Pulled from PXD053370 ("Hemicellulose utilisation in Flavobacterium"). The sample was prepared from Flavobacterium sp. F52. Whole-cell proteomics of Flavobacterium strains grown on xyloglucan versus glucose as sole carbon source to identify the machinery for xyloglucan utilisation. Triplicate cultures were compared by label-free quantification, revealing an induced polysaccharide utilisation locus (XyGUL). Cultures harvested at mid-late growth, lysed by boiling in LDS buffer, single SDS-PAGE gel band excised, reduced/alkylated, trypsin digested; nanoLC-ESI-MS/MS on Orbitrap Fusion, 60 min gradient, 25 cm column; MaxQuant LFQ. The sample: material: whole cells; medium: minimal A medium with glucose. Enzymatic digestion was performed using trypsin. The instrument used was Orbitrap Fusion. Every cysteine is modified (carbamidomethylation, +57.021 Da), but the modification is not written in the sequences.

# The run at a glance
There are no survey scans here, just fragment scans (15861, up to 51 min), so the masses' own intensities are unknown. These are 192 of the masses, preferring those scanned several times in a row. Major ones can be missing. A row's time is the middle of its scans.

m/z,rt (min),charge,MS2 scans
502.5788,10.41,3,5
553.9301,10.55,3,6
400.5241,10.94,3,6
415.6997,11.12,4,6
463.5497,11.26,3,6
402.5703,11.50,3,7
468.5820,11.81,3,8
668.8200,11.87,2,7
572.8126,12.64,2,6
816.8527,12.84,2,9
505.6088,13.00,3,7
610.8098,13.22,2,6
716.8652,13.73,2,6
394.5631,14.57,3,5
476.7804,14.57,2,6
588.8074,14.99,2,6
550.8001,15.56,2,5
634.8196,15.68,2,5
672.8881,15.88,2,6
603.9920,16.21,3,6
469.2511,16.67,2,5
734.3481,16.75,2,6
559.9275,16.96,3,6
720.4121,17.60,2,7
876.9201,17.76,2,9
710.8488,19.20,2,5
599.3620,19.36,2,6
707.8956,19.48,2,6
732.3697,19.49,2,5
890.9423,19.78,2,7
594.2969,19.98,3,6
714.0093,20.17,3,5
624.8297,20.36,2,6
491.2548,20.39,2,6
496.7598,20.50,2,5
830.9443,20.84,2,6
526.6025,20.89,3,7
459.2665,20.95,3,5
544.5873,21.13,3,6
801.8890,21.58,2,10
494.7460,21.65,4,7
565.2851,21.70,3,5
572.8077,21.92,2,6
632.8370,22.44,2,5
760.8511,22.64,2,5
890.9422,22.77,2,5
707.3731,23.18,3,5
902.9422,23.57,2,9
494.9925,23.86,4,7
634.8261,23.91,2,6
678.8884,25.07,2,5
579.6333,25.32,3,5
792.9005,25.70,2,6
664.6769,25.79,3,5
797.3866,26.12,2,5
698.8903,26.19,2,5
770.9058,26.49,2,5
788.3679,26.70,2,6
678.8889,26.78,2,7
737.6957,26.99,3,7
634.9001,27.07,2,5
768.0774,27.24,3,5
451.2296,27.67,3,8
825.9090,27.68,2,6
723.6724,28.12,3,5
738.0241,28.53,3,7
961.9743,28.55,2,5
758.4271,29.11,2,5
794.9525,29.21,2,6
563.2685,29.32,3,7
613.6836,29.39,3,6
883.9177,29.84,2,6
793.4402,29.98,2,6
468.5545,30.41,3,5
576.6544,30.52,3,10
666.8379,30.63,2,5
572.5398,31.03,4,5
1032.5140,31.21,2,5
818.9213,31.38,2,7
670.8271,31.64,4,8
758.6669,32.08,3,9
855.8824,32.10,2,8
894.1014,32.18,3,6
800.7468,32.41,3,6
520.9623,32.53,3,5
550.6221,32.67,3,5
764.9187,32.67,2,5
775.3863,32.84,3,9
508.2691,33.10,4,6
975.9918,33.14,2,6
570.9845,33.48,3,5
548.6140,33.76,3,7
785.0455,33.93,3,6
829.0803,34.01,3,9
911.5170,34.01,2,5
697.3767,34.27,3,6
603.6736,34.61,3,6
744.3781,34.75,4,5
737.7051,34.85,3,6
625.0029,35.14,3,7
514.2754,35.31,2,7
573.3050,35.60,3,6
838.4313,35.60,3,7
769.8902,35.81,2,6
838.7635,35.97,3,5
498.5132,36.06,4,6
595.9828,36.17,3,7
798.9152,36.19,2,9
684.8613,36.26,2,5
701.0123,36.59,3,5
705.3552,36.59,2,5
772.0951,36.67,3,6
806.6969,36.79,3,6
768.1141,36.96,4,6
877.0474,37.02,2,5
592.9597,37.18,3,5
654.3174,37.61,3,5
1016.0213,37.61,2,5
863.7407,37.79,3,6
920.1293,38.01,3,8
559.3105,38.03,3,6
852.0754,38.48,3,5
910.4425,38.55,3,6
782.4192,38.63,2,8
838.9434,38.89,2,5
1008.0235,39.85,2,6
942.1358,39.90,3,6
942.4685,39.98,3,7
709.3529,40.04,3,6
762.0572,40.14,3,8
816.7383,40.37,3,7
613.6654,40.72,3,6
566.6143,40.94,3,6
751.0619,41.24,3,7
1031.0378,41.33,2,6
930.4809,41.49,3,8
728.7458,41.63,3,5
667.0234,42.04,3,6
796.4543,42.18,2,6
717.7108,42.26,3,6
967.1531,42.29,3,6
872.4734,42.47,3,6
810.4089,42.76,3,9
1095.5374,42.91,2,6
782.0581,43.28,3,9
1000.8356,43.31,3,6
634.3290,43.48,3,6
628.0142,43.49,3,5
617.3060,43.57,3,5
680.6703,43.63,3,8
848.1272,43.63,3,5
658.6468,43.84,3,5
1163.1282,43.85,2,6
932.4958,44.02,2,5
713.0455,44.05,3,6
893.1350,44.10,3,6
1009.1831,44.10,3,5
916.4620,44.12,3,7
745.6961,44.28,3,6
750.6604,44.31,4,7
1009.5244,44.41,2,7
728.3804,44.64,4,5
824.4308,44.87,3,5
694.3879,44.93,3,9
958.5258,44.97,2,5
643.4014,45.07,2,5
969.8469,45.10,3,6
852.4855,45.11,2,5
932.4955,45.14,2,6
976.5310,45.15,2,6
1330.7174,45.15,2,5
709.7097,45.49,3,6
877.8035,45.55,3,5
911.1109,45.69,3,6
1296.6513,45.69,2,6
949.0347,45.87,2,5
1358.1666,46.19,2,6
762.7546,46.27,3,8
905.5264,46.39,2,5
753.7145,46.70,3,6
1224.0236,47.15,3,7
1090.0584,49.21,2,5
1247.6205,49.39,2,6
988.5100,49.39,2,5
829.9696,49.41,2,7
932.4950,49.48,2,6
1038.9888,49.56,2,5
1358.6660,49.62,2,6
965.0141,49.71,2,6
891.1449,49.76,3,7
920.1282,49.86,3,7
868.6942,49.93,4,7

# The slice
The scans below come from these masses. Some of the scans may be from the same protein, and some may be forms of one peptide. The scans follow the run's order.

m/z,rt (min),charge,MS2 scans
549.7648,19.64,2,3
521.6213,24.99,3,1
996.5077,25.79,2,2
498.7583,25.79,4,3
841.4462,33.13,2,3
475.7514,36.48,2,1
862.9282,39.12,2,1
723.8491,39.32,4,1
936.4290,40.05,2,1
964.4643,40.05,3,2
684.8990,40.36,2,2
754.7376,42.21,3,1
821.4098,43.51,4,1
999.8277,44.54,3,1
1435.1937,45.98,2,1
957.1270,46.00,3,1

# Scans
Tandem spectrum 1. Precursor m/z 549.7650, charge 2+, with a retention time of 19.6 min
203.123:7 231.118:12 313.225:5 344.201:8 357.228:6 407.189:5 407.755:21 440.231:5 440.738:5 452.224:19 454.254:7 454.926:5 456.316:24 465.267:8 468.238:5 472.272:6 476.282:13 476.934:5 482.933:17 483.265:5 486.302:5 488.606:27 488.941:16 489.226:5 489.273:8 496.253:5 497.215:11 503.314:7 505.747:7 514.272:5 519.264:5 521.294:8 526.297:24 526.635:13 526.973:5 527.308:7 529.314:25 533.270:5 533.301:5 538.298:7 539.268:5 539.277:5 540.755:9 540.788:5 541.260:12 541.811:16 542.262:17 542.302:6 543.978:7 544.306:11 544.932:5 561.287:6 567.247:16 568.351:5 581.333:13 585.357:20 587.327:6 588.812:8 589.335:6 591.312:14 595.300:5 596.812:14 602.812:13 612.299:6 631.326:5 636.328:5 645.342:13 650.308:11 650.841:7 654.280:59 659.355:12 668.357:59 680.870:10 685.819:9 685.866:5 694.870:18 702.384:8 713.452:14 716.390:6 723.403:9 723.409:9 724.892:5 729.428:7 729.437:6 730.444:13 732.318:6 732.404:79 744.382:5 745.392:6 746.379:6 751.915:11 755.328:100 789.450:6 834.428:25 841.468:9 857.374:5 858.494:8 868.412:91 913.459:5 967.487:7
Leading candidate: MVITSDGGYR
Confidence: firm, 99%
Protein: Acetate--CoA ligase (acsA, A0AAC9GJP7, Flavobacterium anhuiense)
Interpreted peaks: y7 755.328; y8 868.412; y6 654.280; y4 452.224; y5 567.247; b2 231.118; p-NH3^2+ 541.260; p-H2O^2+ 540.755; b3 344.201; y9 967.487; a2 203.123; b5-H2O 514.272

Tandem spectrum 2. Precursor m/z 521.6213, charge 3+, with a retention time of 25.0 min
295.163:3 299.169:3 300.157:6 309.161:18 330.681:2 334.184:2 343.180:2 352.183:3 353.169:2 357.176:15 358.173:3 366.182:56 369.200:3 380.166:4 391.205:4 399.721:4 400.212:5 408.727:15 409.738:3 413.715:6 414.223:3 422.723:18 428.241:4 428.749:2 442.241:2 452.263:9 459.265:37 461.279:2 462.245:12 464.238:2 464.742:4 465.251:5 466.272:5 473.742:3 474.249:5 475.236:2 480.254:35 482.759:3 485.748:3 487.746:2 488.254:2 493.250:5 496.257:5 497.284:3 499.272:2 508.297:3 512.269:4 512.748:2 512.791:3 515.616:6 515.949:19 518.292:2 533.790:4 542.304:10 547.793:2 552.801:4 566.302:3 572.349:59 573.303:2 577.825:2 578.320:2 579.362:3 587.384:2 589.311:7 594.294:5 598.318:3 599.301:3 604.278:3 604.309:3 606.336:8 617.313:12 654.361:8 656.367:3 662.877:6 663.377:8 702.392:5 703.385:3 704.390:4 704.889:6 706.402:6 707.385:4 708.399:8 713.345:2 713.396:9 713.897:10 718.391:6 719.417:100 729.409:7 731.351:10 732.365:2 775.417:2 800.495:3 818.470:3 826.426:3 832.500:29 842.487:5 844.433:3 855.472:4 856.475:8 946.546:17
Leading candidate: HTIGAHNIFLGQVR
Confidence: firm, 99%
Protein: Molybdopterin synthase catalytic subunit (SAMN02927916_2643, A0ABY0LT32, Flavobacterium anhuiense)
Interpreted peaks: y6 719.417; y5 572.349; b7^2+ 366.182; y4 459.265; b5 480.254; y7 832.500; p-NH3^3+ 515.949; b8^2+ 422.723; b6^2+ 309.161; y8 946.546; b7-H2O^2+ 357.176; b6 617.313; b5-H2O 462.245; y9^2+ 542.304; y13^2+ 13C 713.897; b7 731.351; y13^2+ 713.396; a5 452.263; y11^2+ 606.336; y12-NH3^2+ 654.361; y12^2+ 13C 663.377; p-H2O^3+ 515.616; y12^2+ 662.877; b6-H2O^2+ 300.157; y13-NH3^2+ 704.889; b8-H2O^2+ 413.715; y6-NH3 702.392; b9^2+ 496.257; y9-NH3^2+ 533.790; int. GAHN 380.166; b4-H2O 391.205; y13-H2O^2+ 704.390; b10^2+ 552.801; b8 844.433; b8-H2O 826.426; b6-H2O 599.301; int. LGQ 299.169; b3-H2O 334.184; y10^2+ 577.825; y4-NH3 442.241; b9-NH3^2+ 487.746; b7-H2O 713.345
Probably co-isolated: SVFEIYKR, charge 2, m/z 521.29; its peaks: y3 466.272; y4 579.362; y5 708.399; y6 855.472

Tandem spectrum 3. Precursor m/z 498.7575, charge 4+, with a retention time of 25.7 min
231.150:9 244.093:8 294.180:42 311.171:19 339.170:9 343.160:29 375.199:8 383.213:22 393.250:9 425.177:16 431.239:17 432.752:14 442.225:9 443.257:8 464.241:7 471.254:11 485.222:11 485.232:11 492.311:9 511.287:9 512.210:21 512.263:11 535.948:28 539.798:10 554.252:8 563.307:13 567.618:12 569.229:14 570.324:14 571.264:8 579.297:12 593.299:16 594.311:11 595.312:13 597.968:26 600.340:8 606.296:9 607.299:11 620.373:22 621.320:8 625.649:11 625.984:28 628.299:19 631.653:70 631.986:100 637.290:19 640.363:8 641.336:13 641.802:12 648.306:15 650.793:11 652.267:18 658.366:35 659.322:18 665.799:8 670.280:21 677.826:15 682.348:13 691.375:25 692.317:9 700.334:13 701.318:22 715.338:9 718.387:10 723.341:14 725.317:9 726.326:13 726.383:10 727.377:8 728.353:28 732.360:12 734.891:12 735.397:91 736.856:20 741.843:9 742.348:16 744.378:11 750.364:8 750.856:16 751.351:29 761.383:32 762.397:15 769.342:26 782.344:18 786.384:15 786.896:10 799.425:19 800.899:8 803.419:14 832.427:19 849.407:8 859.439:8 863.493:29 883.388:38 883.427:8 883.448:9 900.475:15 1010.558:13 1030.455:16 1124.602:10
Leading candidate: VTGEHSGTVNFKDGAVVFK
Confidence: firm, 99%
Interpreted peaks: y18^3+ 13C 631.986; y7 735.397; y18^3+ 631.653; y2 294.180; b15^2+ 13C 751.351; y8 863.493; int. DGAV 343.160; y15^3+ 535.948; y17^3+ 597.968; b8 769.342; y13^2+ 691.375; y6 620.373; b15^2+ 750.856; int. TGEH 425.177; b15-NH3^2+ 742.348; b13-H2O^2+ 677.826; y15^2+ 803.419; y9 1010.558; y14^2+ 734.891; y14-NH3^2+ 726.383; y10 1124.602; y3 393.250; b14^2+ 715.338; b15-H2O^2+ 741.843; y4 492.311; int. DGA 244.093

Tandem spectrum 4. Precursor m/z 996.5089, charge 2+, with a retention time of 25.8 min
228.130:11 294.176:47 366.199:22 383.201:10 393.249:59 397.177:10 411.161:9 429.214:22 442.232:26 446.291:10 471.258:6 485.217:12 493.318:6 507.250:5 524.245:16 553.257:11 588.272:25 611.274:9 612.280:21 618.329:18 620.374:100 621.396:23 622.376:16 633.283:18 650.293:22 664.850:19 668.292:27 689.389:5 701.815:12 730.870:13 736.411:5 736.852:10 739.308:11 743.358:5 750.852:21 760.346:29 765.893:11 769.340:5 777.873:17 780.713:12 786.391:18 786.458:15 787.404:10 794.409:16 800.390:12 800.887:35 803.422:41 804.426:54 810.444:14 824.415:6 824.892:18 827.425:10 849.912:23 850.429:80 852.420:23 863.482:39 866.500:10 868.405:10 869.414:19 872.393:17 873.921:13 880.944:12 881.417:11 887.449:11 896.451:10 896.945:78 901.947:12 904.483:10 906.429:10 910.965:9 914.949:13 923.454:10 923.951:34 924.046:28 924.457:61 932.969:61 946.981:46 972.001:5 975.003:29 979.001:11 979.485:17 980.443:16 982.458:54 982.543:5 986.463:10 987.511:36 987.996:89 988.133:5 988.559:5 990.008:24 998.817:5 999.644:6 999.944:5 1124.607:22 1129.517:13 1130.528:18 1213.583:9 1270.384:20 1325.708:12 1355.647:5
Same neutral mass as scan 3, at another charge and at about the same time. Recurring here: that scan's b8, b15^2+, y2, y3, y6, y8, y10 and y15^2+.
Leading candidate: VTGEHSGTVNFKDGAVVFK
Confidence: firm, 99%
Interpreted peaks: y6 620.374; p-NH3^2+ 987.996; y3 393.249; b10 982.458; y2 294.176; y18^2+ 946.981; y15^2+ 803.422; y8 863.482; p-H2O^2+ 987.511; b7 668.292; b17^2+ 849.912; b7-H2O 650.293; y10 1124.607; b15^2+ 750.852; b11 13C 1130.528; y15-H2O^2+ 794.409; b5 524.245; b11 1129.517; b18-NH3^2+ 914.949; b16^2+ 800.390; y17-H2O^2+ 887.449; b18^2+ 923.454; b9 868.405; y17^2+ 896.451; int. GEHS 411.161; b6 611.274; b13-NH3 1355.647; b8 769.340

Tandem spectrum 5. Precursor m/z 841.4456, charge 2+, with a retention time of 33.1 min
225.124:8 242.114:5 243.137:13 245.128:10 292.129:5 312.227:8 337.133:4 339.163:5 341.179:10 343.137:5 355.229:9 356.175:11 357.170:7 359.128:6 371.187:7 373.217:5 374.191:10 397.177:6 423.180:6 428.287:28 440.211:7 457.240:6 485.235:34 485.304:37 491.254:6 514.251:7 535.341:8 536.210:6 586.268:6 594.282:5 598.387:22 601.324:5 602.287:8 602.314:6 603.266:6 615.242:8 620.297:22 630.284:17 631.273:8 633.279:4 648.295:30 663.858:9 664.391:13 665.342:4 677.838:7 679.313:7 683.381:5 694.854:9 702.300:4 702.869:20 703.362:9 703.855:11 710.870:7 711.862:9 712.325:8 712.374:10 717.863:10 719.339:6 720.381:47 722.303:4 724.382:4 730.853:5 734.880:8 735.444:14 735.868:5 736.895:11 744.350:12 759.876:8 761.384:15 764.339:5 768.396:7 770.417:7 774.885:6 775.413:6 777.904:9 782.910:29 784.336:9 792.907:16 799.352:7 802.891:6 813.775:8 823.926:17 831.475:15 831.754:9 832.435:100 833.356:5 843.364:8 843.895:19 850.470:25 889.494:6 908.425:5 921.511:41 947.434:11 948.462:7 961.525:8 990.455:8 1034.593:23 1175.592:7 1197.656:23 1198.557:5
Leading candidate: EINQYIADHIGPIAK
Confidence: firm, 99%
Protein: Acetate--CoA ligase (acsA, A0AAC9GJP7, Flavobacterium anhuiense)
Interpreted peaks: b7 832.435; y13^2+ 720.381; y9 921.511; y5 485.304; b4 485.235; b5 648.295; y4 428.287; y8 850.470; y11 1197.656; y10 1034.593; a5 620.297; y6 598.387; b5-H2O 630.284; b6 761.384; y7 735.444; b2 243.137; b6-NH3 744.350; b8 947.434; y13-NH3^2+ 711.862; b14-NH3^2+ 759.876; b2-H2O 225.124; b5-NH3 631.273; b3 357.170; b14^2+ 768.396; a4 457.240; int. QY 292.129; b3-H2O 339.163

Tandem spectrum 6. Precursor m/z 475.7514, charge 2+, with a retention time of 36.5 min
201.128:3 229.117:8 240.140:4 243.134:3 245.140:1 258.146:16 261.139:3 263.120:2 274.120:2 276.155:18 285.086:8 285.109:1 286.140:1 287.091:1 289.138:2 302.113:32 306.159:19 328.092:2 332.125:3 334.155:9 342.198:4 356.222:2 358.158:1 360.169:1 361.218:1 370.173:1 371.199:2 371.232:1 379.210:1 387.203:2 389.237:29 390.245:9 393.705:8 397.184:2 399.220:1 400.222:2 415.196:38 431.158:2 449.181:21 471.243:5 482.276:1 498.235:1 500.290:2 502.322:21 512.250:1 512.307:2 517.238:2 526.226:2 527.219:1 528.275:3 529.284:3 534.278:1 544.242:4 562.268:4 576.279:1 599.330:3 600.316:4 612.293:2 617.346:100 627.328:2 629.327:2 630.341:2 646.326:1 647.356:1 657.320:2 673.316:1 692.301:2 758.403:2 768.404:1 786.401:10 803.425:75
Leading candidate: FWDIIEK
Confidence: firm, 99%
Protein: Acetate--CoA ligase (acsA, A0AAC9GJP7, Flavobacterium anhuiense)
Interpreted peaks: y5 617.346; y6 803.425; int. WDI 415.196; int. WD 302.113; y3 389.237; b3 449.181; y4 502.322; a2 306.159; y2 276.155; y2-H2O 258.146; y6-NH3 786.401; b2 334.155; int. DI 229.117; y6-NH3^2+ 393.705; int. DIIE 471.243; int. DII 342.198; b4 562.268; y5-NH3 600.316; int. IE 243.134; y5-H2O 599.330; int. WD-CO 274.120; y3-H2O 371.232

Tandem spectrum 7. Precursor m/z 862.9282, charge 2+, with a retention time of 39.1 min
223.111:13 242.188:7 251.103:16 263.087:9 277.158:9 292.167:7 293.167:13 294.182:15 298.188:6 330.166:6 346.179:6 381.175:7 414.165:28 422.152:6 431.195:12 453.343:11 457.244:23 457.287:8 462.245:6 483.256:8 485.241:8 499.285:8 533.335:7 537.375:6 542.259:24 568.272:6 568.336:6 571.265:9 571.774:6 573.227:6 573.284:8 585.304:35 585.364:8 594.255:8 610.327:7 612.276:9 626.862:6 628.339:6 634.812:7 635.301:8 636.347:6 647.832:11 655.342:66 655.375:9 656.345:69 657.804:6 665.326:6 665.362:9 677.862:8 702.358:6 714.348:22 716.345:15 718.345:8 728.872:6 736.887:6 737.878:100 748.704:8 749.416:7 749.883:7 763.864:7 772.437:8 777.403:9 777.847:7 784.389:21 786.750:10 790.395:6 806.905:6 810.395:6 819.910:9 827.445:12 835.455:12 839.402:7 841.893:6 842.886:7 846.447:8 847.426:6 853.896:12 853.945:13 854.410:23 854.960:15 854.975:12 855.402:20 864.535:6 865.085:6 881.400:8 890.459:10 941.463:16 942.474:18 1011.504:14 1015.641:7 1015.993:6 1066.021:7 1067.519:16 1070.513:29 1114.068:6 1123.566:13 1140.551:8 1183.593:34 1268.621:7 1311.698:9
Leading candidate: SYYKIENLEQYFK
Confidence: firm, 99%
Protein: Acetate--CoA ligase (acsA, A0AAC9GJP7, Flavobacterium anhuiense)
Interpreted peaks: y11^2+ 737.878; y10^2+ 656.345; b5 655.342; y4 585.304; y9 1183.593; y8 1070.513; b3 414.165; b4 542.259; y3 457.244; p-NH3^2+ 854.410; y5 714.348; b6 784.389; y7 13C 942.474; b2 251.103; y7 941.463; b11^2+ 716.345; y2 294.182; b8 1011.504; a2 223.111; y6 827.445; y10-NH3^2+ 647.832; y2-NH3 277.158; y10 1311.698; b9 1140.551; b7-NH3 881.400; b10^2+ 634.812; int. KI 242.188; int. YK 292.167; b10 1268.621; y6-NH3 810.395; y4-NH3 568.272; y11-H2O^2+ 728.872

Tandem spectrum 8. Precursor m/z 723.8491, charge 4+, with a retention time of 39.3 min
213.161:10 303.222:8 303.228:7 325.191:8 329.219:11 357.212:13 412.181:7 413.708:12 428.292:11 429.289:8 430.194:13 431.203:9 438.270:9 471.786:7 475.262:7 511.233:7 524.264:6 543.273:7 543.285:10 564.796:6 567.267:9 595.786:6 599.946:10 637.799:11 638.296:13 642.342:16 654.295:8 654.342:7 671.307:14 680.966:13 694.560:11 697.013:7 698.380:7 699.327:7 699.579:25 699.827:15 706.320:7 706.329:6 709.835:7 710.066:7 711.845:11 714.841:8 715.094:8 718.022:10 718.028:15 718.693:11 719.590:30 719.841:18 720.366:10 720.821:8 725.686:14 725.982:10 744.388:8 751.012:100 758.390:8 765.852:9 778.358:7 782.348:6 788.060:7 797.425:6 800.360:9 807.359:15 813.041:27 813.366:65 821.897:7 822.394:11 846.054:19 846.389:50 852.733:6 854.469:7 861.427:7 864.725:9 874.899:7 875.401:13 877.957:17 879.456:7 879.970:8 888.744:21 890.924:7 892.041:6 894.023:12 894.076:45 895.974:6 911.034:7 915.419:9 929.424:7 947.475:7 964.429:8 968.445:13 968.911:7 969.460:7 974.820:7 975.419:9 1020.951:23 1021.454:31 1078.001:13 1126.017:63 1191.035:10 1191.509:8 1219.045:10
Leading candidate: VIGSVGEPINEEAWHWFN[+0.9840]DHVGDKR
Confidence: fair, 80%
Protein: Acetate--CoA ligase (acsA, A0AAC9GJP7, Flavobacterium anhuiense), if the peptide is right
Interpreted peaks: y18^3+ 751.012; y18^2+ 1126.017; y21^3+ 13C 846.389; y23^3+ 894.076; y16^2+ 13C 1021.454; p-NH3^4+ 719.590; y20^3+ 813.041; y16^2+ 1020.951; y21^3+ 846.054; p-NH3^4+ 13C 719.841; b7 642.342; y10^2+ 13C 638.296; y16^3+ 680.966; b4 357.212; y7^2+ 413.708; a4 329.219; y10^2+ 637.799; b2 213.161; y20^2+ 1219.045; y14^3+ 599.946; b5-H2O 438.270; y4 475.262; y11^2+ 706.329

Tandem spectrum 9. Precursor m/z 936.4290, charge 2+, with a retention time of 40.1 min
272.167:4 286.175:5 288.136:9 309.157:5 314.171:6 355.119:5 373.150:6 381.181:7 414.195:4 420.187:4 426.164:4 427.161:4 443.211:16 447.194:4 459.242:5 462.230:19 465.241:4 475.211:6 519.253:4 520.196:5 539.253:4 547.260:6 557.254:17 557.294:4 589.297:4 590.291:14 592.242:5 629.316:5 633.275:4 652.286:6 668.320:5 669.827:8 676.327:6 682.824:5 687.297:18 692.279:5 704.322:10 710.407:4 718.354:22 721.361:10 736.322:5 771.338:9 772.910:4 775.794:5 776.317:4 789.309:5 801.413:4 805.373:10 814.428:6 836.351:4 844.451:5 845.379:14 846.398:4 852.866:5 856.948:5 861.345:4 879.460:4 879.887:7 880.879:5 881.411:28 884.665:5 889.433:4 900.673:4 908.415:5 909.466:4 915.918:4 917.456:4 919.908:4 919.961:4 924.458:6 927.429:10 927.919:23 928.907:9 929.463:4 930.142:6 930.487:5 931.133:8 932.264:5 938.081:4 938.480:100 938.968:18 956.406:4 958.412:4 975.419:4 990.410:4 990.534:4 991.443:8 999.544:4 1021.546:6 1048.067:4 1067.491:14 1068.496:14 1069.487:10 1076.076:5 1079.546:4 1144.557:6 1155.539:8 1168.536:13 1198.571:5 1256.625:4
Leading candidate: IAEENFTWYQQWEK
Confidence: firm, 99%
Protein: Acetate--CoA ligase (acsA, A0AAC9GJP7, Flavobacterium anhuiense)
Interpreted peaks: y6 881.411; p-NH3^2+ 927.919; y5 718.354; y3 462.230; b6-NH3 687.297; b5 557.254; b4 443.211; y7 13C 1068.496; y4 590.291; y7 1067.491; y8 1168.536; p-H2O^2+ 927.429; b6 704.322; b7 805.373; y11-NH3^2+ 771.338; b8 991.443; y13^2+ 879.887; b3 314.171; a6 676.327; a3 286.175; int. YQQ 420.187

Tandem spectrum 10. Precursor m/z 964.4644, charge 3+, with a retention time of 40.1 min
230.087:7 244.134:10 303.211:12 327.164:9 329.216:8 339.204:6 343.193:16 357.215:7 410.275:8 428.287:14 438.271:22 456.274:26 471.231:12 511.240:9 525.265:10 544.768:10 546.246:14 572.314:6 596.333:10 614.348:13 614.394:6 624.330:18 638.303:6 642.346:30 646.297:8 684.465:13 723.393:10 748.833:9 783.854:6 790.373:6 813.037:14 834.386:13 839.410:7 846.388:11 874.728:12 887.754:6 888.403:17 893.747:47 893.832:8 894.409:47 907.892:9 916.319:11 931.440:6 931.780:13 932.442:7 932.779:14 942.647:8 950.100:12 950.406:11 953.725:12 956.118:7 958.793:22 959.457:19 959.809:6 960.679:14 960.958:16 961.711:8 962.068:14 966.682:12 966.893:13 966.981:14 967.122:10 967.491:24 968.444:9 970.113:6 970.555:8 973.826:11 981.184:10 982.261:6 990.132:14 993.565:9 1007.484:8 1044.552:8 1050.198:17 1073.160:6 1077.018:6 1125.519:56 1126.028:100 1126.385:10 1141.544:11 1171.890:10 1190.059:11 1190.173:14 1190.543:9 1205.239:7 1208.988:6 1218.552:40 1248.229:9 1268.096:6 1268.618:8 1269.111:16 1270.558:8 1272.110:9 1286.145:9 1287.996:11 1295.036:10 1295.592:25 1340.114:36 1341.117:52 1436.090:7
Leading candidate: VIGSVGEPINEEAWHWFNDHVGDKR
Confidence: good, 90%
Protein: Acetate--CoA ligase (acsA, A0AAC9GJP7, Flavobacterium anhuiense)
Interpreted peaks: y18^2+ 13C 1126.028; y18^2+ 1125.519; y23^3+ 893.747; b16-NH3^2+ 894.409; y20^2+ 1218.552; y23^2+ 1340.114; b7 642.346; b5 456.274; b5-H2O 438.271; p-NH3^3+ 958.793; b7-H2O 624.330; a5 428.287; a7 614.348; y24^3+ 13C 931.780; y13^2+ 834.386; y2 303.211; y19^2+ 1190.059; a4 329.216; b4 357.215; b4-H2O 339.204; y17^2+ 1077.018; y12-NH3^2+ 790.373; y21^2+ 1268.096; y24^3+ 931.440

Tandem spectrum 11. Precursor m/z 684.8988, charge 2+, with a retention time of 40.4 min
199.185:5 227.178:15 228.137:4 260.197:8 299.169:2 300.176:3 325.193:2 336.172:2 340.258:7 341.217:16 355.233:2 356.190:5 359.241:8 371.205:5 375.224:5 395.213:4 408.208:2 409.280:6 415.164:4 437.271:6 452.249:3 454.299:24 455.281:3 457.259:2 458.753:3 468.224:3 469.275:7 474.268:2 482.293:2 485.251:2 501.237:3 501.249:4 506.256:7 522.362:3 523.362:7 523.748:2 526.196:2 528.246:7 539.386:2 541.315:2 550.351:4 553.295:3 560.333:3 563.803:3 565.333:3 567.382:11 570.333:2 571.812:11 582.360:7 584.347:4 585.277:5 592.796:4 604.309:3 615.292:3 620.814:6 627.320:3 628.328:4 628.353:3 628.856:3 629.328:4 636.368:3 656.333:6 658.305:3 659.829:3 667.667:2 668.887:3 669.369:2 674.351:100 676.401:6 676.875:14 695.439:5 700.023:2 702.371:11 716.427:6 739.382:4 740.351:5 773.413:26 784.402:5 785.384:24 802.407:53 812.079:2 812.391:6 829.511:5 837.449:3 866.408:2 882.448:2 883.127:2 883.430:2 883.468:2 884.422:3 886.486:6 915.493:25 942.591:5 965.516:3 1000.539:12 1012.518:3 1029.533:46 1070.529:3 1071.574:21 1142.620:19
Leading candidate: LIINIQPAMDIK
Confidence: firm, 99%
Interpreted peaks: y6 674.351; y7 802.407; y9 1029.533; y8 915.493; b4 454.299; y7-NH3 785.384; y10 1142.620; int. IIN 341.217; y10^2+ 571.812; b5 567.382; y2 260.197; b3 340.258; int. INIQ 469.275; int. PAMDI 528.246; y4 506.256; b4-NH3 437.271; y6-H2O 656.333; y3 375.224; y7-H2O 784.402; int. NIQ 356.190; b6 695.439; int. PAMD 415.164; b5-NH3 550.351; y11^2+ 628.353; y11^2+ 13C 628.856; y9-NH3 1012.518; a5 539.386

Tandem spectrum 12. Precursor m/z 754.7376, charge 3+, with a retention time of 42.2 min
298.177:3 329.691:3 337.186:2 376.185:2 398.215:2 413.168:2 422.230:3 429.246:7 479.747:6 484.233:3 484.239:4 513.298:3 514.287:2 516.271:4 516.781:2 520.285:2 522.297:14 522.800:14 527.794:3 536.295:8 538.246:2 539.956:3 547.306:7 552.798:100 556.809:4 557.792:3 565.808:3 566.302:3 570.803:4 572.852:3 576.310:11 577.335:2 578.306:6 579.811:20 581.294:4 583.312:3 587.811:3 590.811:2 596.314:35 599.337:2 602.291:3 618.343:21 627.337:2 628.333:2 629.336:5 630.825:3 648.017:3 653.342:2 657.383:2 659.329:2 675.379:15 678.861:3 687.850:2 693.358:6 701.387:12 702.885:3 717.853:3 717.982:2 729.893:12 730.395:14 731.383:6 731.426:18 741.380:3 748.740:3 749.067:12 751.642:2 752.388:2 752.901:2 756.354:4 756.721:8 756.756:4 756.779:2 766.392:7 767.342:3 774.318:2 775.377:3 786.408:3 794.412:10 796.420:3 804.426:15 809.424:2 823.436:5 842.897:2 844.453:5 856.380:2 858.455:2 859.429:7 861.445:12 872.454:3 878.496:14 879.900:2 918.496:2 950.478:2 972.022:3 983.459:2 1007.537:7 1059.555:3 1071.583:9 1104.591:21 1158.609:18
Leading candidate: SKNVFVEGPISPEFIAESIAK
Confidence: firm, 99%
Protein: Molybdopterin synthase catalytic subunit (SAMN02927916_2643, A0ABY0LT32, Flavobacterium anhuiense)
Interpreted peaks: y10^2+ 552.798; y11^2+ 596.314; y10 1104.591; y6 618.343; b11^2+ 579.811; b11 1158.609; y7 731.426; b7 804.426; b6 675.379; y14^2+ 13C 730.395; y8 878.496; b8 861.445; y13^2+ 701.387; p-NH3^3+ 749.067; y14^2+ 729.893; b5 576.310; y15^2+ 794.412; b10 1071.583; b10^2+ 536.295; b4 429.246; y5 547.306; y9 1007.537; b14^2+ 766.392; b9^2+ 479.747; b11-H2O^2+ 570.803; int. PIS 298.177; p-H2O^3+ 748.740; b7-H2O 786.408; b16^2+ 858.455; b12^2+ 628.333; int. FVE 376.185

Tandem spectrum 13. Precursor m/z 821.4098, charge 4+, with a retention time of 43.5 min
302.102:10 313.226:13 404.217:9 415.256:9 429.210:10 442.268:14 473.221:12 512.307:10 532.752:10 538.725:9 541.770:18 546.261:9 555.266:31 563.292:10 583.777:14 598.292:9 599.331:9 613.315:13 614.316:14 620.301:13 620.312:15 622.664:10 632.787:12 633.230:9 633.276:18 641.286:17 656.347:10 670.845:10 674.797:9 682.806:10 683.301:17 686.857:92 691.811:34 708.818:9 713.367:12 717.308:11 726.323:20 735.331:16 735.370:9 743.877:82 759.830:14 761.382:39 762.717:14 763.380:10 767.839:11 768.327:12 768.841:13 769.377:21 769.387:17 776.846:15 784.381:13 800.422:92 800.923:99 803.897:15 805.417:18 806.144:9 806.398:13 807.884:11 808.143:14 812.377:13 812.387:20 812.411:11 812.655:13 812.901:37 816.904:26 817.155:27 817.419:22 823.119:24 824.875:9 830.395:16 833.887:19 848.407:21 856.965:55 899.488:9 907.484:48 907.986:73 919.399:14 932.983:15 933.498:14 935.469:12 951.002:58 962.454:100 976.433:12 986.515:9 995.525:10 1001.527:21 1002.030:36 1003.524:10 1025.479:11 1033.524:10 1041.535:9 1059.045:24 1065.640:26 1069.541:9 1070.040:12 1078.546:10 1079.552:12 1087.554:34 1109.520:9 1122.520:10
Leading candidate: KIAEGDFSNFGDTTTLLNPEVVEEIMKER
Confidence: good, 90%
Protein: Acetate--CoA ligase (acsA, A0AAC9GJP7, Flavobacterium anhuiense)
Interpreted peaks: b9 962.454; y16^2+ 951.002; b7 761.382; y17^2+ 13C 1002.030; y19^2+ 1087.554; b13^2+ 691.811; b10^2+ 555.266; p-NH3^4+ 817.155; p-H2O^4+ 816.904; y18^2+ 1059.045; y17^2+ 1001.527; b8 848.407; y6 805.417; b13-NH3^2+ 683.301; b12^2+ 641.286; b8-H2O 830.395; b4 442.268; b11^2+ 583.777; b6 614.316; b3 313.226; b12-NH3^2+ 632.787; b9-NH3^2+ 473.221; y21^3+ 812.411; y19-H2O^2+ 1078.546; y4 563.292; y8 1033.524; y11-H2O^2+ 670.845; b13-H2O^2+ 682.806; y4-NH3 546.261; b10 1109.520

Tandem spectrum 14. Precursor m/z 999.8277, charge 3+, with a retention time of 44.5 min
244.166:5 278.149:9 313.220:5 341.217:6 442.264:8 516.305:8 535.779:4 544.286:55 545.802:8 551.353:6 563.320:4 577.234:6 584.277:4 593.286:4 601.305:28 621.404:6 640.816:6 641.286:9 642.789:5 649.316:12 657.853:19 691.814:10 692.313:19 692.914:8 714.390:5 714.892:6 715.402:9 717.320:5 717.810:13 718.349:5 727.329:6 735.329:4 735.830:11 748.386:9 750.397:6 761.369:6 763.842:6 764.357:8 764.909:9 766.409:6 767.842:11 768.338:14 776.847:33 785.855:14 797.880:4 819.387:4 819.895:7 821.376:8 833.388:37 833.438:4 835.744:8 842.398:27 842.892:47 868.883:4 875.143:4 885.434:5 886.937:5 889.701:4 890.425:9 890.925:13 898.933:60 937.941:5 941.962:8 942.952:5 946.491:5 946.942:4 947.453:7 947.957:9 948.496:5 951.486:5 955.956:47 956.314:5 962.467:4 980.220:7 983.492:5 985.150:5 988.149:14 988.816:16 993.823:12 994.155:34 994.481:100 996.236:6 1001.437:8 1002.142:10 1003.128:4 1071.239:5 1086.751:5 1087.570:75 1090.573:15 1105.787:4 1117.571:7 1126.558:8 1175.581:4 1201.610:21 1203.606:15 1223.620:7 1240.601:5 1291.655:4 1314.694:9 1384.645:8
Relative to scan 13, this peptide measures about 285.15 Da lighter. Shared peaks include that scan's b3, b4, b7, b9, b12^2+ and b13^2+. Moved by the same mass: that scan's y4 to 278.149 (y2 here), y8 to 748.386 (y6 here).
Leading candidate: KIAEGDFSNFGDTTTLLNPEVVEEIMK
Confidence: good, 90%
Protein: Acetate--CoA ligase (acsA, A0AAC9GJP7, Flavobacterium anhuiense)
Interpreted peaks: p-NH3^3+ 13C 994.481; p-NH3^3+ 994.155; y5 649.316; p-H2O^3+ 993.823; b13^2+ 691.814; b12^2+ 641.286; y6 748.386; y2 278.149; b4 442.264; b7 761.369; b3 313.220; b9 962.467

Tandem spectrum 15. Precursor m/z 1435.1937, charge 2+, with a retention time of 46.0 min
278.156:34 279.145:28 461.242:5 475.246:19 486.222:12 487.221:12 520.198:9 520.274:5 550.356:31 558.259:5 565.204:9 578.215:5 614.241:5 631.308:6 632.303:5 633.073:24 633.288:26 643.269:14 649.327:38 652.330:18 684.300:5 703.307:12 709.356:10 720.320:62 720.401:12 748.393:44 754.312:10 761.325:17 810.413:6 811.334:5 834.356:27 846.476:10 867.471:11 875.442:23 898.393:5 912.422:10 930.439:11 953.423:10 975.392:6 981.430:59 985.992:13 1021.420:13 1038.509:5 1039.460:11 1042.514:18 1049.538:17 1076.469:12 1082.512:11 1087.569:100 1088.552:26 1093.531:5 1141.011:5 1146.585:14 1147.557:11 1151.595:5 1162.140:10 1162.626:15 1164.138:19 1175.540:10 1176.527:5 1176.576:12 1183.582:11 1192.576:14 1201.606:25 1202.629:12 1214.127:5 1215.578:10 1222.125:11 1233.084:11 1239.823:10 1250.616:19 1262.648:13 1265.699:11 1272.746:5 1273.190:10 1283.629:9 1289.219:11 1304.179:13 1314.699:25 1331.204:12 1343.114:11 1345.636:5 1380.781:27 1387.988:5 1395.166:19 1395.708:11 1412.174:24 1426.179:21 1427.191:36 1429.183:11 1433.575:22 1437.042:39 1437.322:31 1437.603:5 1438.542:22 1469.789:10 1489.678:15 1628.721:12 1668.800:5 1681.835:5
Relative to scan 14, this peptide measures about 128.09 Da lighter. Shared peaks include scan 14's y2, y5 and y6. Moved by the same mass: scan 14's b7 to 633.288 (b6 here).
Leading candidate: IAEGDFSNFGDTTTLLNPEVVEEIMK
Confidence: good, 90%
Protein: Acetate--CoA ligase (acsA, A0AAC9GJP7, Flavobacterium anhuiense)
Interpreted peaks: b7 720.320; b9 981.430; y6 748.393; y5 649.327; y2 278.156; b8 834.356; b6 633.288; p-H2O^2+ 1426.179; y21^2+ 1192.576; b10-NH3 1021.420; b5 486.222; y24^2+ 1343.114; y21-H2O^2+ 1183.582; y5-H2O 631.308; y4 520.274; y5-NH3 632.303

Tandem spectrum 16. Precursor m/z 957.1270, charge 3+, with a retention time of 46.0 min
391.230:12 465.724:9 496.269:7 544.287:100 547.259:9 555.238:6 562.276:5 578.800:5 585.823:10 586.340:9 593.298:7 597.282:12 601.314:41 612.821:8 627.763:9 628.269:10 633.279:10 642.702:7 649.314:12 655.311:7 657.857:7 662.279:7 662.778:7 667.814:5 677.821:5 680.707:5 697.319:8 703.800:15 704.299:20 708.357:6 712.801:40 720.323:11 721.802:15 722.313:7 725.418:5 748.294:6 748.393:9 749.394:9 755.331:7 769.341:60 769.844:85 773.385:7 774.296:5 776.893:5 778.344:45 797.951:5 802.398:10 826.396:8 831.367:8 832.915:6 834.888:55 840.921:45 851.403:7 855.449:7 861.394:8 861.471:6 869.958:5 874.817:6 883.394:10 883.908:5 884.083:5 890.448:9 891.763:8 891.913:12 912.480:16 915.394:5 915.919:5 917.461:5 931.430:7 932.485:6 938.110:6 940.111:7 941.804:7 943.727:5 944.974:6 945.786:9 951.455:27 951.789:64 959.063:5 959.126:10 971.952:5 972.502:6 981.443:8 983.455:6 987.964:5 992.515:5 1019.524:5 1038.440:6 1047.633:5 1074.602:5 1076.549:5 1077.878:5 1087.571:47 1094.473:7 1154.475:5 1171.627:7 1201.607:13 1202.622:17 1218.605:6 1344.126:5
Same neutral mass as scan 15, at another charge and at about the same time. The peaks in common include that scan's b6, b7, b9, y5 and y6.
Leading candidate: IAEGDFSNFGDTTTLLNPEVVEEIMK
Confidence: good, 90%
Protein: Acetate--CoA ligase (acsA, A0AAC9GJP7, Flavobacterium anhuiense)
Interpreted peaks: p-NH3^3+ 13C 951.789; p-NH3^3+ 951.455; y5 649.314; y3 391.230; b7 720.323; b6 633.279; y13-NH3^2+ 749.394; y6 748.393; b9 981.443; b10 1038.440; y17^2+ 944.974

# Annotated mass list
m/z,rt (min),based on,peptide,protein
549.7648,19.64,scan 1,MVITSDGGYR,acsA
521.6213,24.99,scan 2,HTIGAHNIFLGQVR,Molybdopterin synthase catalytic subunit (A0ABY0LT32)
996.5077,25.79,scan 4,VTGEHSGTVNFKDGAVVFK,-
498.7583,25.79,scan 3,VTGEHSGTVNFKDGAVVFK,-
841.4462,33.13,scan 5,EINQYIADHIGPIAK,acsA
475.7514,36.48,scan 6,FWDIIEK,acsA
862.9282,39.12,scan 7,SYYKIENLEQYFK,acsA
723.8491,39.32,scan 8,VIGSVGEPINEEAWHWFN[+0.9840]DHVGDKR (uncertain),"acsA, if the peptide is right"
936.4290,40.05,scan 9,IAEENFTWYQQWEK,acsA
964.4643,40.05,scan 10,VIGSVGEPINEEAWHWFNDHVGDKR,acsA
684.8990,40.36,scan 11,LIINIQPAMDIK,-
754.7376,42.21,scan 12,SKNVFVEGPISPEFIAESIAK,Molybdopterin synthase catalytic subunit (A0ABY0LT32)
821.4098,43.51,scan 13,KIAEGDFSNFGDTTTLLNPEVVEEIMKER,acsA
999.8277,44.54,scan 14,KIAEGDFSNFGDTTTLLNPEVVEEIMK,acsA
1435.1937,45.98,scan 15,IAEGDFSNFGDTTTLLNPEVVEEIMK,acsA
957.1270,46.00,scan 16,IAEGDFSNFGDTTTLLNPEVVEEIMK,acsA

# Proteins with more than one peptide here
- Scans 1, 5, 6, 7, 9, 10, 13, 14, 15 and 16: 9 peptides of Acetate--CoA ligase (acsA, A0AAC9GJP7, Flavobacterium anhuiense). These scans cover residues 2-14, 30-43, 170-179, 328-334, 368-392, 567-581 and 606-634 of its 636 residues. Scan 8 may belong here too.
- Scans 2 and 12: 2 peptides of Molybdopterin synthase catalytic subunit (SAMN02927916_2643, A0ABY0LT32, Flavobacterium anhuiense). These scans cover residues 2-22 and 27-40 of its 143 residues.